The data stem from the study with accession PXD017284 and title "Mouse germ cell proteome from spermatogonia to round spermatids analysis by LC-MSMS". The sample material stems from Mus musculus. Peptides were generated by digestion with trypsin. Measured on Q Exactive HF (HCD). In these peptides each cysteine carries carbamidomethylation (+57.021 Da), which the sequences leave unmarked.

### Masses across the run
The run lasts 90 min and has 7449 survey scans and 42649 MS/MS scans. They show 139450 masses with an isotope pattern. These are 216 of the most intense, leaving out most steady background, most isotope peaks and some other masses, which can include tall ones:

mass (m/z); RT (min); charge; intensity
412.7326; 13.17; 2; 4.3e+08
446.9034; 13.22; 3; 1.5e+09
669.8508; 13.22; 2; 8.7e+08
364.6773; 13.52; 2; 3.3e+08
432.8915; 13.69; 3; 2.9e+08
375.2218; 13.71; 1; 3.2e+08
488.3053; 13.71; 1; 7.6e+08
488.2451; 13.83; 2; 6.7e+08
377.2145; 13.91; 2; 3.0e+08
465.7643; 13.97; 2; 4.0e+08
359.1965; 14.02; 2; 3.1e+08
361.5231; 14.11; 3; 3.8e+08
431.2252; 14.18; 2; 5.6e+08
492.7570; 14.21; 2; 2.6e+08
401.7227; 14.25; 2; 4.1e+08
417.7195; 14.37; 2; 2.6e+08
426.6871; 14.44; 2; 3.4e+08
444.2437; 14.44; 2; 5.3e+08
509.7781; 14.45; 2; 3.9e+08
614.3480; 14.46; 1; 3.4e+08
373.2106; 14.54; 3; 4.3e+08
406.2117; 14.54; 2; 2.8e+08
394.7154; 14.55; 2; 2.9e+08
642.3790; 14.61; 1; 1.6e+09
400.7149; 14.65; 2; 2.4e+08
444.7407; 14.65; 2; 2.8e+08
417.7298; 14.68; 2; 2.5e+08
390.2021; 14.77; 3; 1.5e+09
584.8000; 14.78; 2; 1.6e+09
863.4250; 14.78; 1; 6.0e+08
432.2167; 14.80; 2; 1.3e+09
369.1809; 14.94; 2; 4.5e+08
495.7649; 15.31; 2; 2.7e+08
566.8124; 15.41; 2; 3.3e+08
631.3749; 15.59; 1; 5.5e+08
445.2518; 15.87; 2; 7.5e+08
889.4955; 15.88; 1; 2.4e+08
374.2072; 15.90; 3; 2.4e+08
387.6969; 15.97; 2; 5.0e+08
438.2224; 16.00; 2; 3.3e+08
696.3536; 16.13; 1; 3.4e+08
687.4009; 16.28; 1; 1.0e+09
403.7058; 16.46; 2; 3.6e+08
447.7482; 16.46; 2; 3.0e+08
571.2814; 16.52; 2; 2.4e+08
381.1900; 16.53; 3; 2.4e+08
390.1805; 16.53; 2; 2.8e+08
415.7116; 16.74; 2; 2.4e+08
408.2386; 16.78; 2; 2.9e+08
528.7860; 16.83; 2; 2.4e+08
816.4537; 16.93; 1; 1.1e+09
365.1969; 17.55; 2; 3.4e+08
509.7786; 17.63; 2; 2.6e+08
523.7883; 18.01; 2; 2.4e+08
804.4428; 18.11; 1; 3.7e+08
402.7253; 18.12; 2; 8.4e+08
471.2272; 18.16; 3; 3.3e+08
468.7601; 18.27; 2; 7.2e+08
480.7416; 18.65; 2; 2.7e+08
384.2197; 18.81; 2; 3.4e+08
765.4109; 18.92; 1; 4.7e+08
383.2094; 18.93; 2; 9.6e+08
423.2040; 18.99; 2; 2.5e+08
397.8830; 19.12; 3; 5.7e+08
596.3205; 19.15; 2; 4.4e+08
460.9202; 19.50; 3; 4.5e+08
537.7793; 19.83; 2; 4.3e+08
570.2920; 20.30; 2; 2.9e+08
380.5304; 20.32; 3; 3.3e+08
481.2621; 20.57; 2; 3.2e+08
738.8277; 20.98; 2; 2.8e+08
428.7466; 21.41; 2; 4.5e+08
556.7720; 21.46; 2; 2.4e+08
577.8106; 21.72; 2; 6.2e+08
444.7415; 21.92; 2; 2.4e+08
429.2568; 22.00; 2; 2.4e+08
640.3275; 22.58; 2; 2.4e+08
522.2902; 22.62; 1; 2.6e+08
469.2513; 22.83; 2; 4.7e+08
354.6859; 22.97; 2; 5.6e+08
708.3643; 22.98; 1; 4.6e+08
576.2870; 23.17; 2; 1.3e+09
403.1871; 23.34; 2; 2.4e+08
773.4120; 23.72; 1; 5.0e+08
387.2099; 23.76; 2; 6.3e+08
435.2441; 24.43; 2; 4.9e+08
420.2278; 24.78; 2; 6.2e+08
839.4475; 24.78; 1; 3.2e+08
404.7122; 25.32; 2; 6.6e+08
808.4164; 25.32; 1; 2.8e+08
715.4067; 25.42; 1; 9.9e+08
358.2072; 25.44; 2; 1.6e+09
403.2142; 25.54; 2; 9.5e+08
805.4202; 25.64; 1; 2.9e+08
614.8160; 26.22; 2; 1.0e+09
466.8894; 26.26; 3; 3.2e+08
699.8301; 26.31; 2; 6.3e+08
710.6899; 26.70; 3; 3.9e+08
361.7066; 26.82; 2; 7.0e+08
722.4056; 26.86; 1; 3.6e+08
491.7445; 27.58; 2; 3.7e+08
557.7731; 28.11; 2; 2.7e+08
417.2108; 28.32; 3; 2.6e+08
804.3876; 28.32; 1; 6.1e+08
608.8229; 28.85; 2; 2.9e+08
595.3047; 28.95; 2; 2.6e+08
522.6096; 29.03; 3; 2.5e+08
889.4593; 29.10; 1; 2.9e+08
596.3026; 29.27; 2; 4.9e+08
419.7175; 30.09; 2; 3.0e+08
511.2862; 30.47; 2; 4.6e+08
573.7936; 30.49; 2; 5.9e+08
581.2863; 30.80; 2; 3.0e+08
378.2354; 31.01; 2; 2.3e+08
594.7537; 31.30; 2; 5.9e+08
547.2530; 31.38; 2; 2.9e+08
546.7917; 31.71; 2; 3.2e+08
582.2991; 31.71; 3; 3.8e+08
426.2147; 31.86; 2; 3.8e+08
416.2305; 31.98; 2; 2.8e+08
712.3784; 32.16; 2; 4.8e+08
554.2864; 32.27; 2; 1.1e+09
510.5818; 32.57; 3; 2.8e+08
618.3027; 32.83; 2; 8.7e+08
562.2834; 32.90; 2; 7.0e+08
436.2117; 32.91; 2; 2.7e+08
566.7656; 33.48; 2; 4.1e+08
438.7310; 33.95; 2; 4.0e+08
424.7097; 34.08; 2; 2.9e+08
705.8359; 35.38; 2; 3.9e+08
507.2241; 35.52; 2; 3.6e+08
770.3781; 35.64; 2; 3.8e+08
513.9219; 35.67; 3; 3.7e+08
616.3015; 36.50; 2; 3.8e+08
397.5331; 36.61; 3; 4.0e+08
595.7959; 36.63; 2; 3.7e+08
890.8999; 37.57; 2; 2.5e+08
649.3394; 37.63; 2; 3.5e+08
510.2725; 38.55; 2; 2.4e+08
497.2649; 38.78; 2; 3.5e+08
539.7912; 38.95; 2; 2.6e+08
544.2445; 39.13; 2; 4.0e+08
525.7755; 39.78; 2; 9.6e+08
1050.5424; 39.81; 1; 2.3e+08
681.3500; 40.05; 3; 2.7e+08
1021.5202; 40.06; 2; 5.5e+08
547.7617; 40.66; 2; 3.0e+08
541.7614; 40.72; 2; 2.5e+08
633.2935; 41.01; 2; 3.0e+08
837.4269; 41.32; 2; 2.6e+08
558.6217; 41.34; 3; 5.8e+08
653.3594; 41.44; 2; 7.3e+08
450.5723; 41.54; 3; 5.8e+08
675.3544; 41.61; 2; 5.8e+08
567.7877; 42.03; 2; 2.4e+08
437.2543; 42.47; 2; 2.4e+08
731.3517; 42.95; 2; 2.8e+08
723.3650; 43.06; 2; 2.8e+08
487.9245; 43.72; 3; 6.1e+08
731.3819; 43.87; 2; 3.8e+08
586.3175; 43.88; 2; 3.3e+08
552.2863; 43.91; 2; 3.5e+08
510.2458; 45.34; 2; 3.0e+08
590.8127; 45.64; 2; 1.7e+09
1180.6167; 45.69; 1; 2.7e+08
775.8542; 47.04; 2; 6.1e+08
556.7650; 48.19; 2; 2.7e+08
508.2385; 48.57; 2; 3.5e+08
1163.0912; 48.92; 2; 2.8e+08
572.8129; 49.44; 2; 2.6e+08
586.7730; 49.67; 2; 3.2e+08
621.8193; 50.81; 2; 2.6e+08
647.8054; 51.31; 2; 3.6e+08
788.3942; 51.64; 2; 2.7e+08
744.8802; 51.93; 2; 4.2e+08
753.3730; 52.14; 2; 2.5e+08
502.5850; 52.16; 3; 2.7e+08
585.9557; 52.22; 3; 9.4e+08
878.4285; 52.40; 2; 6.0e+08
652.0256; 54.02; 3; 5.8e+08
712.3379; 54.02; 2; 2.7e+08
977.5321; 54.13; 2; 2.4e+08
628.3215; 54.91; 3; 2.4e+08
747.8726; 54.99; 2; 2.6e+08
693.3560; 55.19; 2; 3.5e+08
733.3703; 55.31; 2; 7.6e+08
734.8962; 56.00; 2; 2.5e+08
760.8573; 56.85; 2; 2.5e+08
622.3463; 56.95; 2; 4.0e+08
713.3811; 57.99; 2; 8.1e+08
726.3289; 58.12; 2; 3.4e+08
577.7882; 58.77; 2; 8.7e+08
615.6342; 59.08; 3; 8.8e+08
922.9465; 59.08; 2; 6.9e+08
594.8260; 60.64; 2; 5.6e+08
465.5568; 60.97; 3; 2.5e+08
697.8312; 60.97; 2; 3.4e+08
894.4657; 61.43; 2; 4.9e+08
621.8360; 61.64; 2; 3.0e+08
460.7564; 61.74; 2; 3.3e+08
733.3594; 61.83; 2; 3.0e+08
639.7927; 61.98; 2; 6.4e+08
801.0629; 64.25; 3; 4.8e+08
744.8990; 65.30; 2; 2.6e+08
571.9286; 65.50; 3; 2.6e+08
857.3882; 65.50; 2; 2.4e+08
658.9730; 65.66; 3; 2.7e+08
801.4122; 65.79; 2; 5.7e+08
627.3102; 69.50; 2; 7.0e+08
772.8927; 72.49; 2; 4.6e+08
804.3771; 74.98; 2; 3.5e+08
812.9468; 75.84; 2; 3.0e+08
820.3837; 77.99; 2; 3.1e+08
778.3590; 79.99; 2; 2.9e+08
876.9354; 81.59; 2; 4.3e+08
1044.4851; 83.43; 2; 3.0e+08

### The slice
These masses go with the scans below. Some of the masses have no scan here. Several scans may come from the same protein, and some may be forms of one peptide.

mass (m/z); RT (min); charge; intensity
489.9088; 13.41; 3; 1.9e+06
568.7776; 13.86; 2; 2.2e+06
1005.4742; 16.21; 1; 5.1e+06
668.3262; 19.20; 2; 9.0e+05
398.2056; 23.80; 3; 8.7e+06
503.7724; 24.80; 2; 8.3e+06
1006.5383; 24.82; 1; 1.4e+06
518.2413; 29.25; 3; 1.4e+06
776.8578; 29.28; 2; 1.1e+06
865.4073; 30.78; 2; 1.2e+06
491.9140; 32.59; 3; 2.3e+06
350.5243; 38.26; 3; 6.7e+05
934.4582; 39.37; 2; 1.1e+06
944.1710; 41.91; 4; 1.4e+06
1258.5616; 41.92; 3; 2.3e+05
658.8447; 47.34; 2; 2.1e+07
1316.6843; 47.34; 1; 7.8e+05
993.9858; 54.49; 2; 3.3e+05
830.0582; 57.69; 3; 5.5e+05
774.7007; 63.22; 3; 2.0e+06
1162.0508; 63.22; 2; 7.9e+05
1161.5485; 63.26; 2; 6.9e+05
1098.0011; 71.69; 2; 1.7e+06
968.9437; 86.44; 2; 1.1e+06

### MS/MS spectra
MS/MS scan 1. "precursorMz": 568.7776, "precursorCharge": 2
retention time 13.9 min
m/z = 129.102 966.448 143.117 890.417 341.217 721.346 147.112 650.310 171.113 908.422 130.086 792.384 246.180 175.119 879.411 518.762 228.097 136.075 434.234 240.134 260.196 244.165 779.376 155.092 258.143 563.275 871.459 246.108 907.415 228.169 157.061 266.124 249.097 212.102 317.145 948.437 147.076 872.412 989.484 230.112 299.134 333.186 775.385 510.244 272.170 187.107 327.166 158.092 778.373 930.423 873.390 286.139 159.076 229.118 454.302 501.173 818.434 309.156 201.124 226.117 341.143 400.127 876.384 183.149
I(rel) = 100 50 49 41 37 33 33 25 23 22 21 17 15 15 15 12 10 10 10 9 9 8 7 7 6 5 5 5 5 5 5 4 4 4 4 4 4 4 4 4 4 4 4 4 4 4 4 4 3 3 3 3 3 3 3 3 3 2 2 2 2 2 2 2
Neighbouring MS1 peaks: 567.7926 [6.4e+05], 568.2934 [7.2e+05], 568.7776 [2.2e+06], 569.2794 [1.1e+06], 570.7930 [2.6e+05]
Proposed peptides:
1. AVSSAASETGTR (confidence 0.99)
Protein: Scaffold attachment factor B1 (Safb, D3YXK2)
Ion assignments:
y1: 175.119
y3: 333.186
y4: 434.234
y5: 563.275
y6: 650.310
y7: 721.346
y8: 792.384
y9: 879.411
y10: 966.448
b2: 171.113
b3: 258.143
y1-NH3: 158.092
y6-NH3++: 317.145
y10-H2O: 948.437
b3-H2O: 240.134
b4-H2O: 327.166
a2: 143.117
SAA-H2O internal: 212.102
SSA-H2O internal: 228.097
SAA internal: 230.112
SSA internal: 246.108

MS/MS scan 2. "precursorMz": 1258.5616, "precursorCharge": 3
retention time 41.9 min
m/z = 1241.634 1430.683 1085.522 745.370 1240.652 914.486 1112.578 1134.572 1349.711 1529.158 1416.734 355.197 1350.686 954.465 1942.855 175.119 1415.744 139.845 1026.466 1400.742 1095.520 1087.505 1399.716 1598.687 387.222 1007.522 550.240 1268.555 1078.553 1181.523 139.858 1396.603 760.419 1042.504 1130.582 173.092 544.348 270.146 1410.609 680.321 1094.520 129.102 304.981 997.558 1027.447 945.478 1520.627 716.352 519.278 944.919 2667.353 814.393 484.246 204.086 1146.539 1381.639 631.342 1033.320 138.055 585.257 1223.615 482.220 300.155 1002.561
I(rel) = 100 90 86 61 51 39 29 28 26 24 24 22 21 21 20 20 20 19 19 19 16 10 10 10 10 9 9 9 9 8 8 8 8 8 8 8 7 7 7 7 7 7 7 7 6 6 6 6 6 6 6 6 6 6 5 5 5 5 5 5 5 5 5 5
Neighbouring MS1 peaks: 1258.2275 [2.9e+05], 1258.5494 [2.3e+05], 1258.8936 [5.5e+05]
Proposed peptides:
1. TALDNSLPSDHENLQGHSGSLSDQSSETSQVSQCR with an M+2 precursor (confidence 0.85)
Protein: Spermatogenesis associated 31 subfamily D, member 1D (Spata31d1d, E9Q5W2)
Ion assignments:
y1: 175.119
y4: 550.240
y10: 1181.523
y11: 1268.555
y12: 1396.603
y14: 1598.687
y18: 1942.855
y28++: 1529.158
b2: 173.092
b21++: 1087.505
y28-NH3++: 1520.627
b6-NH3: 585.257

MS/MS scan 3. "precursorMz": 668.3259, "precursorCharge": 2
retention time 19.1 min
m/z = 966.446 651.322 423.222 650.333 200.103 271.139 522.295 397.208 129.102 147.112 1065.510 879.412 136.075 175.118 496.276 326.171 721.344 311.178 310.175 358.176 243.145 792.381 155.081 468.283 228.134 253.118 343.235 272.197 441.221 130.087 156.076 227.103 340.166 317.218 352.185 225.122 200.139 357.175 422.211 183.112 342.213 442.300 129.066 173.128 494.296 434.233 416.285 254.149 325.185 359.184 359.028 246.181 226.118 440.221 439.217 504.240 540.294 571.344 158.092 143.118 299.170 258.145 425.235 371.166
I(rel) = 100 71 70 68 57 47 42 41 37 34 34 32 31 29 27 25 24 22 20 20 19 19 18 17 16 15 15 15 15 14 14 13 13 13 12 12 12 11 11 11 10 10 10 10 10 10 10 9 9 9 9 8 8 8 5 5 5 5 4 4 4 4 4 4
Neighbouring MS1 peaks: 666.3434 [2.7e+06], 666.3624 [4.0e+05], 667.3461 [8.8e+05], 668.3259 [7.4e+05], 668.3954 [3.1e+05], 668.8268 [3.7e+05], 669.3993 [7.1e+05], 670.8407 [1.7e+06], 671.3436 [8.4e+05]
Compared with scan 1, this peptide measures about 199.10 Da heavier. Shared peaks include scan 1's y1, y4, y7, y8, y9 and y10.
Proposed peptides:
1. GAAAVSSAASETGTR (confidence 0.99)
Protein: Scaffold attachment factor B1 (Safb, D3YXK2)
Ion assignments:
y1: 175.118
y4: 434.233
y7: 721.344
y8: 792.381
y9: 879.412
y10: 966.446
y11: 1065.510
b2: 129.066
b3: 200.103
b4: 271.139
y1-NH3: 158.092
a4: 243.145
AVS internal: 258.145

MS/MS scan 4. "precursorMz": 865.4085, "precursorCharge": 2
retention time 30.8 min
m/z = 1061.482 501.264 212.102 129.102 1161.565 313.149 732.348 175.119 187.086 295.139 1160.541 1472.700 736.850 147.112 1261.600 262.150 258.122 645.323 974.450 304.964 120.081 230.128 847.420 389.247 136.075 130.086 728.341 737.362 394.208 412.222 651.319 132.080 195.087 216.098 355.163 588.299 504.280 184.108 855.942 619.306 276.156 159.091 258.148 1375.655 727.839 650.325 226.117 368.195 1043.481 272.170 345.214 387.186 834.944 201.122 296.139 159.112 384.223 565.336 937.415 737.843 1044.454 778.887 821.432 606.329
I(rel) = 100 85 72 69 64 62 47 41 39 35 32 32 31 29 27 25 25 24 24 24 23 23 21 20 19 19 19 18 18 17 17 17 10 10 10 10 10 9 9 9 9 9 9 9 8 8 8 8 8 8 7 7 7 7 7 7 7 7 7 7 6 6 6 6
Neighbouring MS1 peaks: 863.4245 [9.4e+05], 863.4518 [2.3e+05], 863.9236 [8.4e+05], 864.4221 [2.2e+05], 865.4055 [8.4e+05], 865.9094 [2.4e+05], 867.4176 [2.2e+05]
Proposed peptides:
1. AWPNTVSNQSGSPQEK (confidence 0.99)
Protein: Spermatogenesis associated 31 subfamily D, member 1D (Spata31d1d, E9Q5W2)
Ion assignments:
y1: 147.112
y2: 276.156
y4: 501.264
y5: 588.299
y6: 645.323
y7: 732.348
y9: 974.450
y10: 1061.482
y11: 1160.541
y12: 1261.600
y13: 1375.655
y14: 1472.700
y14++: 736.850
b2: 258.122
y1-H2O: 129.102
y1-NH3: 130.086
y2-H2O: 258.148
y3-NH3: 387.186
y10-H2O: 1043.481
y10-NH3: 1044.454
y14-H2O++: 727.839
y14-NH3++: 728.341
b6-H2O: 651.319
a2: 230.128
PN-CO internal: 184.108
TV internal: 201.122
PN internal: 212.102
NT internal: 216.098
PQ internal: 226.117
PNT-H2O internal: 295.139
PNT internal: 313.149
W immonium: 159.091

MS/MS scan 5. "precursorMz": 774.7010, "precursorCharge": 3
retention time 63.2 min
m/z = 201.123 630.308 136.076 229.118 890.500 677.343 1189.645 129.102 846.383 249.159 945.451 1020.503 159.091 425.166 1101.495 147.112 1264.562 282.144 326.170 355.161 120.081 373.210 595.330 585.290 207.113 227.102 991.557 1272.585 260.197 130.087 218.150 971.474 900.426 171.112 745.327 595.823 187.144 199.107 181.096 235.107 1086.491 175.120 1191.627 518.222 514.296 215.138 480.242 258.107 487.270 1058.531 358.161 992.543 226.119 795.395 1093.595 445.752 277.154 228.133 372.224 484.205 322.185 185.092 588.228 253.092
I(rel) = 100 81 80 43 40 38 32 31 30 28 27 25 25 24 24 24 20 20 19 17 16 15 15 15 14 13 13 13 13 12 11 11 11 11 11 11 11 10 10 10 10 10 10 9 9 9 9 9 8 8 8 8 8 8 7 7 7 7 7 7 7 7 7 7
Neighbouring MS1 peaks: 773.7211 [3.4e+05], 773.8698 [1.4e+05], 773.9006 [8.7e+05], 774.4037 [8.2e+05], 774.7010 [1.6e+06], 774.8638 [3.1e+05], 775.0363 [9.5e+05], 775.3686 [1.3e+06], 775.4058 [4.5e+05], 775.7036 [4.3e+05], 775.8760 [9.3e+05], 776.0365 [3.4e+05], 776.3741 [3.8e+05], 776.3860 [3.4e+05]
Proposed peptides:
1. KAGCFLPPDDYLVTDPEQEK (confidence 0.90)
Protein: Mediator of DNA damage checkpoint protein 1 (Mdc1, Q5PSV9)
Ion assignments:
y1: 147.112
y5: 630.308
y7: 846.383
y8: 945.451
y9: 1058.531
b6: 677.343
b10: 1101.495
b11: 1264.562
y1-H2O: 129.102
y1-NH3: 130.087
PEQ internal: 355.161
PPDD internal: 425.166
PEQE internal: 484.205
PPDDY internal: 588.228
Y immonium: 136.076

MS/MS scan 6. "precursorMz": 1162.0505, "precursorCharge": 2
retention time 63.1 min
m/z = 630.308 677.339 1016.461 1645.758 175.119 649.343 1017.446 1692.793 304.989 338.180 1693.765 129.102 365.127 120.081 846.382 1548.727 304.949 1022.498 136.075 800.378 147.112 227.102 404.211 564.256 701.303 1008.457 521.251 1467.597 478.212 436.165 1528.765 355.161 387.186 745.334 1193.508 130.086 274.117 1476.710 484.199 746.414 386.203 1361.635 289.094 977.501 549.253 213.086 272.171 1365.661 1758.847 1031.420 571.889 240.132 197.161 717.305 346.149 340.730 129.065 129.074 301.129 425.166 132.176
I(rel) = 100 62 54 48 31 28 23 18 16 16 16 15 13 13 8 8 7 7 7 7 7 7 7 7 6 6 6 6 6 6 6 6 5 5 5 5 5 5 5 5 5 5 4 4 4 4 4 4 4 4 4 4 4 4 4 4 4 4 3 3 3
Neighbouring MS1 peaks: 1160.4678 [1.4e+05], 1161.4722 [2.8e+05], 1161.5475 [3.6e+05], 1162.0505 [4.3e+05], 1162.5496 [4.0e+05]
Proposed peptides:
1. KAGCFLPPDDYLVTDPEQEK with an M+1 precursor (confidence 0.90)
Protein: Mediator of DNA damage checkpoint protein 1 (Mdc1, Q5PSV9)
Ion assignments:
y1: 147.112
y3: 404.211
y5: 630.308
y6: 745.334
y7: 846.382
y13: 1548.727
y14: 1645.758
y15: 1758.847
b5: 564.256
b6: 677.339
b13: 1476.710
b15: 1692.793
y1-H2O: 129.102
y1-NH3: 130.086
y3-H2O: 386.203
y3-NH3: 387.186
b3-NH3: 240.132
a6: 649.343
AG internal: 129.065
PD internal: 213.086
PE internal: 227.102
AGC internal: 289.094
PEQ internal: 355.161
GCF internal: 365.127
PPDD internal: 425.166
AGCF internal: 436.165
GCFL internal: 478.212
PEQE internal: 484.199
F immonium: 120.081
Y immonium: 136.075

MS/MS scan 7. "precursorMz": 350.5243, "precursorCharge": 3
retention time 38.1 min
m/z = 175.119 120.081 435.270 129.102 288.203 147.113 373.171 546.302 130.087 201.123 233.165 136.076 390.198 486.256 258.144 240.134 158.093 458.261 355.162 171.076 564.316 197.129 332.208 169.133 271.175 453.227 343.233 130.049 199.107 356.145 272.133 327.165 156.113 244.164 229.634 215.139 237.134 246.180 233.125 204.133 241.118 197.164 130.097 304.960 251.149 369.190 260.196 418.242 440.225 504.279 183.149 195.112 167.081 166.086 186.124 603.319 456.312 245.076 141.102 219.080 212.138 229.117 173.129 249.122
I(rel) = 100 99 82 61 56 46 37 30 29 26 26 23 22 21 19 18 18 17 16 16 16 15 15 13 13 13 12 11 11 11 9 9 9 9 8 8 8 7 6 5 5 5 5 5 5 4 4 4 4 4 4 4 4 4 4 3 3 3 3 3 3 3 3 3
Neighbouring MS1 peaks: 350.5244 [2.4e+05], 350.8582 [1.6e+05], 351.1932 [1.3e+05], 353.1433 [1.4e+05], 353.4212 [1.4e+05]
Proposed peptides:
1. KEDIEFIR (confidence 0.99)
Protein: Aspartate--tRNA ligase, mitochondrial (Dars2, Q8BIP0)
Ion assignments:
y1: 175.119
y2: 288.203
y3: 435.270
y4: 564.316
b2: 258.144
b3: 373.171
b4: 486.256
y1-NH3: 158.093
y2-NH3: 271.175
y3-NH3: 418.242
y4-H2O: 546.302
b2-H2O: 240.134
b2-NH3: 241.118
b3-H2O: 355.162
b3-NH3: 356.145
a4: 458.261
DI-CO internal: 201.123
DI internal: 229.117
ED internal: 245.076
F immonium: 120.081

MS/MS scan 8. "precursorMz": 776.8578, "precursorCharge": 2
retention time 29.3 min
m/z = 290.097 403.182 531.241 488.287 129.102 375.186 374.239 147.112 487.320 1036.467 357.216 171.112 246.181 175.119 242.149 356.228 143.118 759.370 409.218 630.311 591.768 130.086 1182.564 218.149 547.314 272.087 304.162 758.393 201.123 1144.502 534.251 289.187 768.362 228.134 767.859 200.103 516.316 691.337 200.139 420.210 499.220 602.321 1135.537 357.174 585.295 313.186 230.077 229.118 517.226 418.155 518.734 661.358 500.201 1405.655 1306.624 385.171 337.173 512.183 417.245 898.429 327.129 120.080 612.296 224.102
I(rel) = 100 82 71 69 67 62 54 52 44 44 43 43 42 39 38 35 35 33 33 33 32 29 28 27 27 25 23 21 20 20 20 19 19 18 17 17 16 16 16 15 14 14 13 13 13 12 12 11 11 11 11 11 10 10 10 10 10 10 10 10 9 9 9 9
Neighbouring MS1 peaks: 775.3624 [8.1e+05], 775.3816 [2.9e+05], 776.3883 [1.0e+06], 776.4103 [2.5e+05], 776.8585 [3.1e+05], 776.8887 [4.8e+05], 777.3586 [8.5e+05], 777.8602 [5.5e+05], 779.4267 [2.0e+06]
Proposed peptides:
1. AALDDRYHSDFSR (confidence 0.90)
Protein: Scaffold attachment factor B1 (Safb, D3YXK2)
Ion assignments:
y1: 175.119
y3: 409.218
y8++: 534.251
y9++: 591.768
b10: 1144.502
precursor-H2O++: 767.859
F immonium: 120.080
precursor-H2O++ 13C: 768.362

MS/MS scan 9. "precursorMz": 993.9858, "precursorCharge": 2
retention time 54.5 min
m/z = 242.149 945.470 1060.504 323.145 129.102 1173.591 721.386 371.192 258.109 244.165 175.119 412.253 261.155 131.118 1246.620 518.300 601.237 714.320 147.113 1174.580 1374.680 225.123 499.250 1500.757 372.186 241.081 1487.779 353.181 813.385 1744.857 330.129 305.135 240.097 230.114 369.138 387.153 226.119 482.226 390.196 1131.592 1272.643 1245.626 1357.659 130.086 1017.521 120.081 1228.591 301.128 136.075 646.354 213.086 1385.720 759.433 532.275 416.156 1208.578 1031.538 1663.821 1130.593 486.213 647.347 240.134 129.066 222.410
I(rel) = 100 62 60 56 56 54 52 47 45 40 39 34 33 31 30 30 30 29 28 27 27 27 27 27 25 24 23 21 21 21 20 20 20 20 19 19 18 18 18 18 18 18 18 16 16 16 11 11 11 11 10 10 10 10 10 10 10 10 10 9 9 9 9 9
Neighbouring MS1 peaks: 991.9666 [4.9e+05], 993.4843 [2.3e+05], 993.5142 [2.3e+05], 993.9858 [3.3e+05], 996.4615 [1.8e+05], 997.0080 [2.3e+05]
Proposed peptides:
1. GQHYDLVLN(deam)GNEIGGGSVR with an M+1 precursor (confidence 0.80)
Protein: Aspartate--tRNA ligase, mitochondrial (Dars2, Q8BIP0), if the peptide is right
Ion assignments:
y1: 175.119
y6: 532.275
y10: 945.470
y11: 1060.504
y12: 1173.591
y13: 1272.643
y14: 1385.720
y15: 1500.757
y16: 1663.821
b3: 323.145
b4: 486.213
b5: 601.237
b6: 714.320
b7: 813.385
b3-H2O: 305.135
HYD internal: 416.156
Y immonium: 136.075

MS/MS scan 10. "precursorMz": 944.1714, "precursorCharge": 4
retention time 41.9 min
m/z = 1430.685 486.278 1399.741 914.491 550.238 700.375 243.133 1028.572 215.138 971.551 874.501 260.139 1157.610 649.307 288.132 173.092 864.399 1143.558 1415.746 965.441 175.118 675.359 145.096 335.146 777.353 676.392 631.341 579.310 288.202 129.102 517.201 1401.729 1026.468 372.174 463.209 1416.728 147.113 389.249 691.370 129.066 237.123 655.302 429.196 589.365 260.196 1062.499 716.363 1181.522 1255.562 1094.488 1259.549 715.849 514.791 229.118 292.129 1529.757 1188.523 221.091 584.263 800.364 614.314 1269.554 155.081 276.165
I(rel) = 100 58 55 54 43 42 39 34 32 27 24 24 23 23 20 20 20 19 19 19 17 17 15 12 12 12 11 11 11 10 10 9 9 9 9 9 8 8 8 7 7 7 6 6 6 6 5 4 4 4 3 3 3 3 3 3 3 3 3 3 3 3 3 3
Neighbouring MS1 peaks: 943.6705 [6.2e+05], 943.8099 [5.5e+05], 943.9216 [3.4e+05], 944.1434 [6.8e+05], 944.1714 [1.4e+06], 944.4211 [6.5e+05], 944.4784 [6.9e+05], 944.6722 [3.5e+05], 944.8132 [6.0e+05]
Proposed peptides:
1. TALDNSLPSDHENLQGHSGSLSDQSSETSQVSQCR with an M+2 precursor (confidence 0.85)
Protein: Spermatogenesis associated 31 subfamily D, member 1D (Spata31d1d, E9Q5W2)
Ion assignments:
y1: 175.118
y2: 335.146
y3: 463.209
y4: 550.238
y5: 649.307
y6: 777.353
y7: 864.399
y8: 965.441
y9: 1094.488
y10: 1181.522
b2: 173.092
b23++: 1188.523
b2-H2O: 155.081
b6-H2O: 584.263
a2: 145.096

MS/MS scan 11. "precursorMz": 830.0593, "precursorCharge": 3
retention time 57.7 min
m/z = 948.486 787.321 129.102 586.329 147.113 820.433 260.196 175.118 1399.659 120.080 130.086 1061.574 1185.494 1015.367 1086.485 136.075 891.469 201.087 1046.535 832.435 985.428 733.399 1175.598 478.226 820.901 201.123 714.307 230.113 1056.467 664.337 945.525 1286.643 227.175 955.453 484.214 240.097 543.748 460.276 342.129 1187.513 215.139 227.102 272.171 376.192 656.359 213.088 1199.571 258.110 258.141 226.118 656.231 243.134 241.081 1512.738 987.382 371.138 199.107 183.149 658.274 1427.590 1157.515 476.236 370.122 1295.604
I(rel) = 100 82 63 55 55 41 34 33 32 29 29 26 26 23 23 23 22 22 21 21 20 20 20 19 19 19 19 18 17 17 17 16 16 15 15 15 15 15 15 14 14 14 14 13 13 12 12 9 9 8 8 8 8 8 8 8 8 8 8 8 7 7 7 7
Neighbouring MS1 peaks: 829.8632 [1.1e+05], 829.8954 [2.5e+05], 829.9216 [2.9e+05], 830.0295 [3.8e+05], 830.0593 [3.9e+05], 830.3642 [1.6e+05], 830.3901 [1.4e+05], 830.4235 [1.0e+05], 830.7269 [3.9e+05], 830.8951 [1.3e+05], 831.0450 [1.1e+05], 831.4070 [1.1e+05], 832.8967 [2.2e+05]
Proposed peptides:
1. DREGEAEPTAEQNLGASFPLGGSR (confidence 0.99)
Protein: Spermatogenesis associated 31 subfamily D, member 1D (Spata31d1d, E9Q5W2)
Ion assignments:
y1: 175.118
y4: 376.192
y6: 586.329
y7: 733.399
y8: 820.433
y9: 891.469
y10: 948.486
y11: 1061.574
y12: 1175.598
b6: 658.274
b7: 787.321
b9: 985.428
b10: 1056.467
b11: 1185.494
b13: 1427.590
b13++: 714.307
b23++: 1157.515
y13-NH3: 1286.643
b9-H2O++: 484.214
PT internal: 199.107
EA internal: 201.087
EP internal: 227.102
F immonium: 120.080

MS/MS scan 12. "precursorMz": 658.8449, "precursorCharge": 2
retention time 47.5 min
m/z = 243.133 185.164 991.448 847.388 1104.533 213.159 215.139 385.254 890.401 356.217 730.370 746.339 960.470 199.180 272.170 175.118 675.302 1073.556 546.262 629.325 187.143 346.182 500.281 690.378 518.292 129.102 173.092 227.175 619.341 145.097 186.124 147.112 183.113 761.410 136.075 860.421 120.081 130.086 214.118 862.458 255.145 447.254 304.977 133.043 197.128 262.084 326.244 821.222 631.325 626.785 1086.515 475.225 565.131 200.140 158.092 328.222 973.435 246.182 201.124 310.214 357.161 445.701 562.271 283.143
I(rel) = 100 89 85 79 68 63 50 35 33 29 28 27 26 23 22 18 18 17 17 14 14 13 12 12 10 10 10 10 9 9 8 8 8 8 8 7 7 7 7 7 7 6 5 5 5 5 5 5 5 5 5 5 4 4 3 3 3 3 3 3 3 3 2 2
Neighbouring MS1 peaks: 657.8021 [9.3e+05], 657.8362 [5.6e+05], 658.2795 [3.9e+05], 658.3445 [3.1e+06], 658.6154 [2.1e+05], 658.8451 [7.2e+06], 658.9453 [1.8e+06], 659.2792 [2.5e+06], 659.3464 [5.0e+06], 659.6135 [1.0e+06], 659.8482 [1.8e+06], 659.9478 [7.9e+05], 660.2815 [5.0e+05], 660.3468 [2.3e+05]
Proposed peptides:
1. VIITCTEDLPR (confidence 0.99)
Protein: Mediator of DNA damage checkpoint protein 1 (Mdc1, Q5PSV9)
Ion assignments:
y1: 175.118
y2: 272.170
y3: 385.254
y4: 500.281
y5: 629.325
y6: 730.370
y7: 890.401
y7++: 445.701
y8: 991.448
y9: 1104.533
b2: 213.159
b3: 326.244
y1-NH3: 158.092
y2-NH3: 255.145
y8-H2O: 973.435
y9-H2O: 1086.515
a2: 185.164
IT-CO internal: 187.143
IT-H2O internal: 197.128
II-CO internal: 199.180
IT internal: 215.139
II internal: 227.175
TC internal: 262.084
IIT-H2O internal: 310.214
IIT internal: 328.222
C(cam) immonium: 133.043

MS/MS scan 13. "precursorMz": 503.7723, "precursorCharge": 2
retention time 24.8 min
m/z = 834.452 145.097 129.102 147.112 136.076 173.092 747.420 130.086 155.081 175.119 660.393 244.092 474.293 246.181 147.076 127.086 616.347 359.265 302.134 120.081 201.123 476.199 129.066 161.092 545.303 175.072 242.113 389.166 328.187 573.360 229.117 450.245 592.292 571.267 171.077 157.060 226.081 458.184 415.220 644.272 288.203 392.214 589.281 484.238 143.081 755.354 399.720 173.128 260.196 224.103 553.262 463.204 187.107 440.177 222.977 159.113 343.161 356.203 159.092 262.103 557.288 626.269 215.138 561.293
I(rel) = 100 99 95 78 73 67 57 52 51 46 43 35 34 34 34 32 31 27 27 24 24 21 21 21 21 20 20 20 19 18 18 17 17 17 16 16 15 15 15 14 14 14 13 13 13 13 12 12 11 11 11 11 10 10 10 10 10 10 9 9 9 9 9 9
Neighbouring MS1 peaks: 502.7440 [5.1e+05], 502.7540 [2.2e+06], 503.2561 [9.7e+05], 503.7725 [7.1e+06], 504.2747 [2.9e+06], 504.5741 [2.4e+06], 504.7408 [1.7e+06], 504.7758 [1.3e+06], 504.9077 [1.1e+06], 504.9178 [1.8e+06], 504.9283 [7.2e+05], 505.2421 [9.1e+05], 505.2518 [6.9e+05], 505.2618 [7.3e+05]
Proposed peptides:
1. ATSSSVDLVK (confidence 0.99)
Protein: Serine protease 42 (Prss42, Q8VIF2)
Ion assignments:
y1: 147.112
y2: 246.181
y3: 359.265
y4: 474.293
y5: 573.360
y6: 660.393
y7: 747.420
y8: 834.452
b2: 173.092
y1-H2O: 129.102
y1-NH3: 130.086
b2-H2O: 155.081
b3-H2O: 242.113
a2: 145.097
SS-CO internal: 147.076
SS-H2O internal: 157.060
SV-CO internal: 159.113
SS internal: 175.072
SV internal: 187.107
DL-CO internal: 201.123
DL internal: 229.117
SSS-H2O internal: 244.092
SSS internal: 262.103
SVD internal: 302.134
VDL internal: 328.187
SSVD internal: 389.166
SVDL internal: 415.220

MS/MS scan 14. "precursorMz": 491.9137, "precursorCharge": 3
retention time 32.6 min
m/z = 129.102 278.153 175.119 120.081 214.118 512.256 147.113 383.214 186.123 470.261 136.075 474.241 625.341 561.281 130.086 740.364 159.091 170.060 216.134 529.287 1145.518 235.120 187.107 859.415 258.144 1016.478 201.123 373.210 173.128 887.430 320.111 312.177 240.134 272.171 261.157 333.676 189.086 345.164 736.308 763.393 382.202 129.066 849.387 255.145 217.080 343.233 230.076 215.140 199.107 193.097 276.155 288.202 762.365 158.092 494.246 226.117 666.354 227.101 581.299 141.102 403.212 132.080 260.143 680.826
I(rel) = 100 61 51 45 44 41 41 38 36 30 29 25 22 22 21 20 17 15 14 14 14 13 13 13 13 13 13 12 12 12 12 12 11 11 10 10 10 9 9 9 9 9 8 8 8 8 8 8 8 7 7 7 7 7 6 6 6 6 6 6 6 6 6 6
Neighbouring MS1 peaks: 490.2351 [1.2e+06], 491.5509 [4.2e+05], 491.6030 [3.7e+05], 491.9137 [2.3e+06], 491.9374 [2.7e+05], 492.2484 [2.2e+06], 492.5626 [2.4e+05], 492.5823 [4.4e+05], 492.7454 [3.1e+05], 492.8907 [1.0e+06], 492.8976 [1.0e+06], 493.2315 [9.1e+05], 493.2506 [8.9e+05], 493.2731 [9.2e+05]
Proposed peptides:
1. ISKEEFDLEAHR (confidence 0.99)
Protein: Transcriptional adapter 1 (Tada1, Q99LM9)
Ion assignments:
y1: 175.119
y2: 312.177
y3: 383.214
y4: 512.256
y5: 625.341
y6: 740.364
y7: 887.430
y8: 1016.478
y9: 1145.518
y11++: 680.826
b2: 201.123
y1-NH3: 158.092
y4-H2O: 494.246
a2: 173.128
F immonium: 120.081

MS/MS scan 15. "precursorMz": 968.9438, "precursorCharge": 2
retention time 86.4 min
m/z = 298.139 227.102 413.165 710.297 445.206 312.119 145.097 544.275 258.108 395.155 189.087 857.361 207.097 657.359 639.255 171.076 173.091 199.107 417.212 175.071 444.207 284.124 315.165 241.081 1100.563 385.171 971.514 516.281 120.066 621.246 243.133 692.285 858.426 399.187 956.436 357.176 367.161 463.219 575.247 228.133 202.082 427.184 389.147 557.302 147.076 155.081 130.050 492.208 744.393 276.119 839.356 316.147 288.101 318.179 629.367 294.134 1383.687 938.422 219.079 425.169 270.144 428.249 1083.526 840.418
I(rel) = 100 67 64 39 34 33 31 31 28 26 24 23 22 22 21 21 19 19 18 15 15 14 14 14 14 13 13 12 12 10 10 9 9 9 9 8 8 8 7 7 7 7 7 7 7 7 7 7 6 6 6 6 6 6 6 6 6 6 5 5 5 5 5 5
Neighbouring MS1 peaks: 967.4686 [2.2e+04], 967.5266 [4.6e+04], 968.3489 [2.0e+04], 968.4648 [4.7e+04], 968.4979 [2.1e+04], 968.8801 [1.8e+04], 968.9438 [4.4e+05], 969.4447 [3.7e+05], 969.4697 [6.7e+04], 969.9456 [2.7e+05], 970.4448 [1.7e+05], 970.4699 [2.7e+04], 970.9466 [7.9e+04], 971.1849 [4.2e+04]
Proposed peptides:
1. (pyro)-QEATPEAFVLSNLEMSST (confidence 0.99)
Protein: Mediator of DNA damage checkpoint protein 1 (Mdc1, Q5PSV9)
Ion assignments:
y1: 120.066
y2: 207.097
y3: 294.134
y4: 425.169
b2: 241.081
b3: 312.119
b4: 413.165
b6: 639.255
b7: 710.297
b8: 857.361
b9: 956.436
b13: 1383.687
y2-H2O: 189.087
y3-H2O: 276.119
b4-H2O: 395.155
b5-H2O: 492.208
b6-H2O: 621.246
b7-H2O: 692.285
b8-H2O: 839.356
b9-H2O: 938.422
a3: 284.124
a4: 385.171
ATP internal: 270.144
PEA internal: 298.139
LSN internal: 315.165
AFV internal: 318.179
NLE internal: 357.176
EATP internal: 399.187
LSNL internal: 428.249
SNLE internal: 444.207
PEAF internal: 445.206
PEAFV internal: 544.275
PEAFVL internal: 657.359

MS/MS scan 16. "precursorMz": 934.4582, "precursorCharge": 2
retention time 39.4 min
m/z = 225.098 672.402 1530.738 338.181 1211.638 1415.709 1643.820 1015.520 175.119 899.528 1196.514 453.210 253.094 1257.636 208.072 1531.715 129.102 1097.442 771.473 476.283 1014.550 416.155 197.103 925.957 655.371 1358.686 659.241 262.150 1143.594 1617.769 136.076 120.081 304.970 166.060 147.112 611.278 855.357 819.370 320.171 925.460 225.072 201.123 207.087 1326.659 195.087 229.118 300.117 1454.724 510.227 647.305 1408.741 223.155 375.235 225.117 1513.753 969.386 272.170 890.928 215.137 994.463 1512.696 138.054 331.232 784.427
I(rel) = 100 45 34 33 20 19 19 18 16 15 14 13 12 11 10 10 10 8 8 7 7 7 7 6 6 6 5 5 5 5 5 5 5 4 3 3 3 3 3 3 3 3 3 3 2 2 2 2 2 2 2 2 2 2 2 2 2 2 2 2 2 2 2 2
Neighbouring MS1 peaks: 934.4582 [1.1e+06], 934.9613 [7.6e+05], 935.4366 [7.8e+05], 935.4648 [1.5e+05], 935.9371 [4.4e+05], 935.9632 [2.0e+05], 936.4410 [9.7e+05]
Proposed peptides:
1. SHIDGTNEDQVPVTLSR (confidence 0.99)
Protein: Spermatogenesis associated 31 subfamily D, member 1D (Spata31d1d, E9Q5W2)
Ion assignments:
y1: 175.119
y2: 262.150
y3: 375.235
y4: 476.283
y6: 672.402
y7: 771.473
y8: 899.528
y9: 1014.550
y10: 1143.594
y11: 1257.636
y12: 1358.686
y13: 1415.709
y14: 1530.738
y15: 1643.820
b2: 225.098
b3: 338.181
b4: 453.210
b5: 510.227
b6: 611.278
b9: 969.386
b10: 1097.442
b11: 1196.514
y6-NH3: 655.371
b2-H2O: 207.087
b3-H2O: 320.171
a2: 197.103
precursor-H2O++: 925.460
precursor-NH3++: 925.957
VT internal: 201.123
TL internal: 215.137
ID internal: 229.118

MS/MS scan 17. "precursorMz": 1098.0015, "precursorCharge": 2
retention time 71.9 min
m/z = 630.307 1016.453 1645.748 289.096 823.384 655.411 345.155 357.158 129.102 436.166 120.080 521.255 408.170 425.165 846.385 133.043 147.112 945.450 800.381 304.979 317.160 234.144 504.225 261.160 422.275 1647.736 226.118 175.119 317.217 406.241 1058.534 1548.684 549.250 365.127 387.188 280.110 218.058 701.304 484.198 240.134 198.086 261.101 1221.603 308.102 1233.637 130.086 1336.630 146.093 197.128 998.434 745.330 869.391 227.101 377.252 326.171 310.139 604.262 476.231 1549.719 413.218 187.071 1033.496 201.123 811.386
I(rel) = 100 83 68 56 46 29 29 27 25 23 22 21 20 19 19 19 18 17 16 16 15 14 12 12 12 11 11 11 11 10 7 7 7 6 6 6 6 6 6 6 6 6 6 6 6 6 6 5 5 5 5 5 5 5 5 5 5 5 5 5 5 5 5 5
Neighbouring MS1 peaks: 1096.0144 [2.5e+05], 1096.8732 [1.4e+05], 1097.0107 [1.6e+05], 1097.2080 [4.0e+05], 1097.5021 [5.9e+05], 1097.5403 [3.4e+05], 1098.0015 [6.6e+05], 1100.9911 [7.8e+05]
Proposed peptides:
1. AGCFLPPDDYLVTDPEQEK with an M+1 precursor (confidence 0.99)
Protein: Mediator of DNA damage checkpoint protein 1 (Mdc1, Q5PSV9)
Ion assignments:
y1: 147.112
y5: 630.307
y6: 745.330
y7: 846.385
y8: 945.450
y9: 1058.534
y10: 1221.603
y11: 1336.630
y13: 1548.684
y14: 1645.748
y14++: 823.384
b3: 289.096
b4: 436.166
b5: 549.250
y1-H2O: 129.102
y1-NH3: 130.086
y3-NH3: 387.188
y9-NH3++: 521.255
a3: 261.101
a4: 408.170
VT internal: 201.123
GC internal: 218.058
PE internal: 227.101
FL internal: 261.160
PPD internal: 310.139
GCF internal: 365.127
PPDD internal: 425.165
PDDYL internal: 604.262
F immonium: 120.080
C(cam) immonium: 133.043

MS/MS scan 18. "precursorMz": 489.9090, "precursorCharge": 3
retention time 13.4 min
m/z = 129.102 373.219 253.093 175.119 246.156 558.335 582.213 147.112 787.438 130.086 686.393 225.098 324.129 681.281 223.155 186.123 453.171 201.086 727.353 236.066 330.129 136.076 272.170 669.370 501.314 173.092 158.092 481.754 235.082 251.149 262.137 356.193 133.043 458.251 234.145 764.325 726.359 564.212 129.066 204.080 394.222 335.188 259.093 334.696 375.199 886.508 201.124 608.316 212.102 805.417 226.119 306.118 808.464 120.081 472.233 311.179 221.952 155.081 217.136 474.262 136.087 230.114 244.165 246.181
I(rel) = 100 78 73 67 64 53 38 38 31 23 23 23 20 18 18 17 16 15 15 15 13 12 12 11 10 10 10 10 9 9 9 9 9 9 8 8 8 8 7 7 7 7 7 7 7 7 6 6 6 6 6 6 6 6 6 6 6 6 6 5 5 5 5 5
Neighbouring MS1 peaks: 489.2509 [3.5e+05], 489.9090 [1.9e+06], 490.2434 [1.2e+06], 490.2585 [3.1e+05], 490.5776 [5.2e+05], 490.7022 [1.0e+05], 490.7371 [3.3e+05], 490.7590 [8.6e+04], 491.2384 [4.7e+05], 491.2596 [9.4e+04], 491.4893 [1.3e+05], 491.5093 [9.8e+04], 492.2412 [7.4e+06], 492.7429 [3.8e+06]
Proposed peptides:
1. DHAEEVTQGKPTR (confidence 0.99)
Protein: Mediator of DNA damage checkpoint protein 1 (Mdc1, Q5PSV9)
Ion assignments:
y1: 175.119
y3: 373.219
y4: 501.314
y5: 558.335
y6: 686.393
y7: 787.438
y7++: 394.222
y8: 886.508
y11++: 608.316
b2: 253.093
b3: 324.129
b4: 453.171
b5: 582.213
b6: 681.281
y1-NH3: 158.092
y3-NH3: 356.193
y6-NH3: 669.370
y6-H2O++: 334.696
y6-NH3++: 335.188
b2-H2O: 235.082
b3-H2O: 306.118
b7-H2O: 764.325
a2: 225.098
AE-CO internal: 173.092
GK internal: 186.123
AE internal: 201.086
VT internal: 201.124
TQ-H2O internal: 212.102
TQ internal: 230.114
EE internal: 259.093
AEE internal: 330.129

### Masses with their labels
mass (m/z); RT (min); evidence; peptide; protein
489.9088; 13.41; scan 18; DHAEEVTQGKPTR; Mdc1
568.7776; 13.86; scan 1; AVSSAASETGTR; Safb
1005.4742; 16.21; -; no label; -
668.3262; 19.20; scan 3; GAAAVSSAASETGTR; Safb
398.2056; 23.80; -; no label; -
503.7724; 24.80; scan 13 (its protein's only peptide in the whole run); ATSSSVDLVK; Prss42 (rests on one peptide)
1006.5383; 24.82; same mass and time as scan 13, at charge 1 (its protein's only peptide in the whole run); ATSSSVDLVK; Prss42 (rests on one peptide)
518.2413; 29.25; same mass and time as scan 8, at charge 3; AALDDRYHSDFSR; Safb
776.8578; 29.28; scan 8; AALDDRYHSDFSR; Safb
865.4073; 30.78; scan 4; AWPNTVSNQSGSPQEK; Spata31d1d
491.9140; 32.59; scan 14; ISKEEFDLEAHR; Tada1
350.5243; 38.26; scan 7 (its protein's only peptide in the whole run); KEDIEFIR; Dars2 (rests on one peptide)
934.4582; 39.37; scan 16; SHIDGTNEDQVPVTLSR; Spata31d1d
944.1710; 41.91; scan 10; TALDNSLPSDHENLQGHSGSLSDQSSETSQVSQCR with an M+2 precursor; Spata31d1d
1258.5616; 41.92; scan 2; TALDNSLPSDHENLQGHSGSLSDQSSETSQVSQCR with an M+2 precursor; Spata31d1d
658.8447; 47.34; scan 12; VIITCTEDLPR; Mdc1
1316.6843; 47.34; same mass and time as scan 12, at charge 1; VIITCTEDLPR; Mdc1
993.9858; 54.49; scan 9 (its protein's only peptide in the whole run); GQHYDLVLN(deam)GNEIGGGSVR with an M+1 precursor (uncertain); Dars2, if the peptide is right (rests on one peptide)
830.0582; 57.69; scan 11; DREGEAEPTAEQNLGASFPLGGSR; Spata31d1d
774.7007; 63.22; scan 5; KAGCFLPPDDYLVTDPEQEK; Mdc1
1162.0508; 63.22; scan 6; KAGCFLPPDDYLVTDPEQEK with an M+1 precursor; Mdc1
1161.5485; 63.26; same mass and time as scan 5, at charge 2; KAGCFLPPDDYLVTDPEQEK; Mdc1
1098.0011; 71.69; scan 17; AGCFLPPDDYLVTDPEQEK with an M+1 precursor; Mdc1
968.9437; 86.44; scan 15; (pyro)-QEATPEAFVLSNLEMSST; Mdc1

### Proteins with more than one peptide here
- Scans 1, 3 and 8: 3 peptides of Scaffold attachment factor B1 (Safb, D3YXK2). These scans cover residues 15-29 and 752-764 of its 937 residues.
- Scans 2, 4, 10, 11 and 16: 4 peptides of Spermatogenesis associated 31 subfamily D, member 1D (Spata31d1d, E9Q5W2). These scans cover residues 350-373, 624-639, 668-702 and 715-731 of its 1247 residues.
- Scans 5, 6, 12, 15, 17 and 18: 5 peptides of Mediator of DNA damage checkpoint protein 1 (Mdc1, Q5PSV9). These scans cover residues 1487-1499, 1576-1595, 1656-1666 and 1690-1707 of its 1707 residues.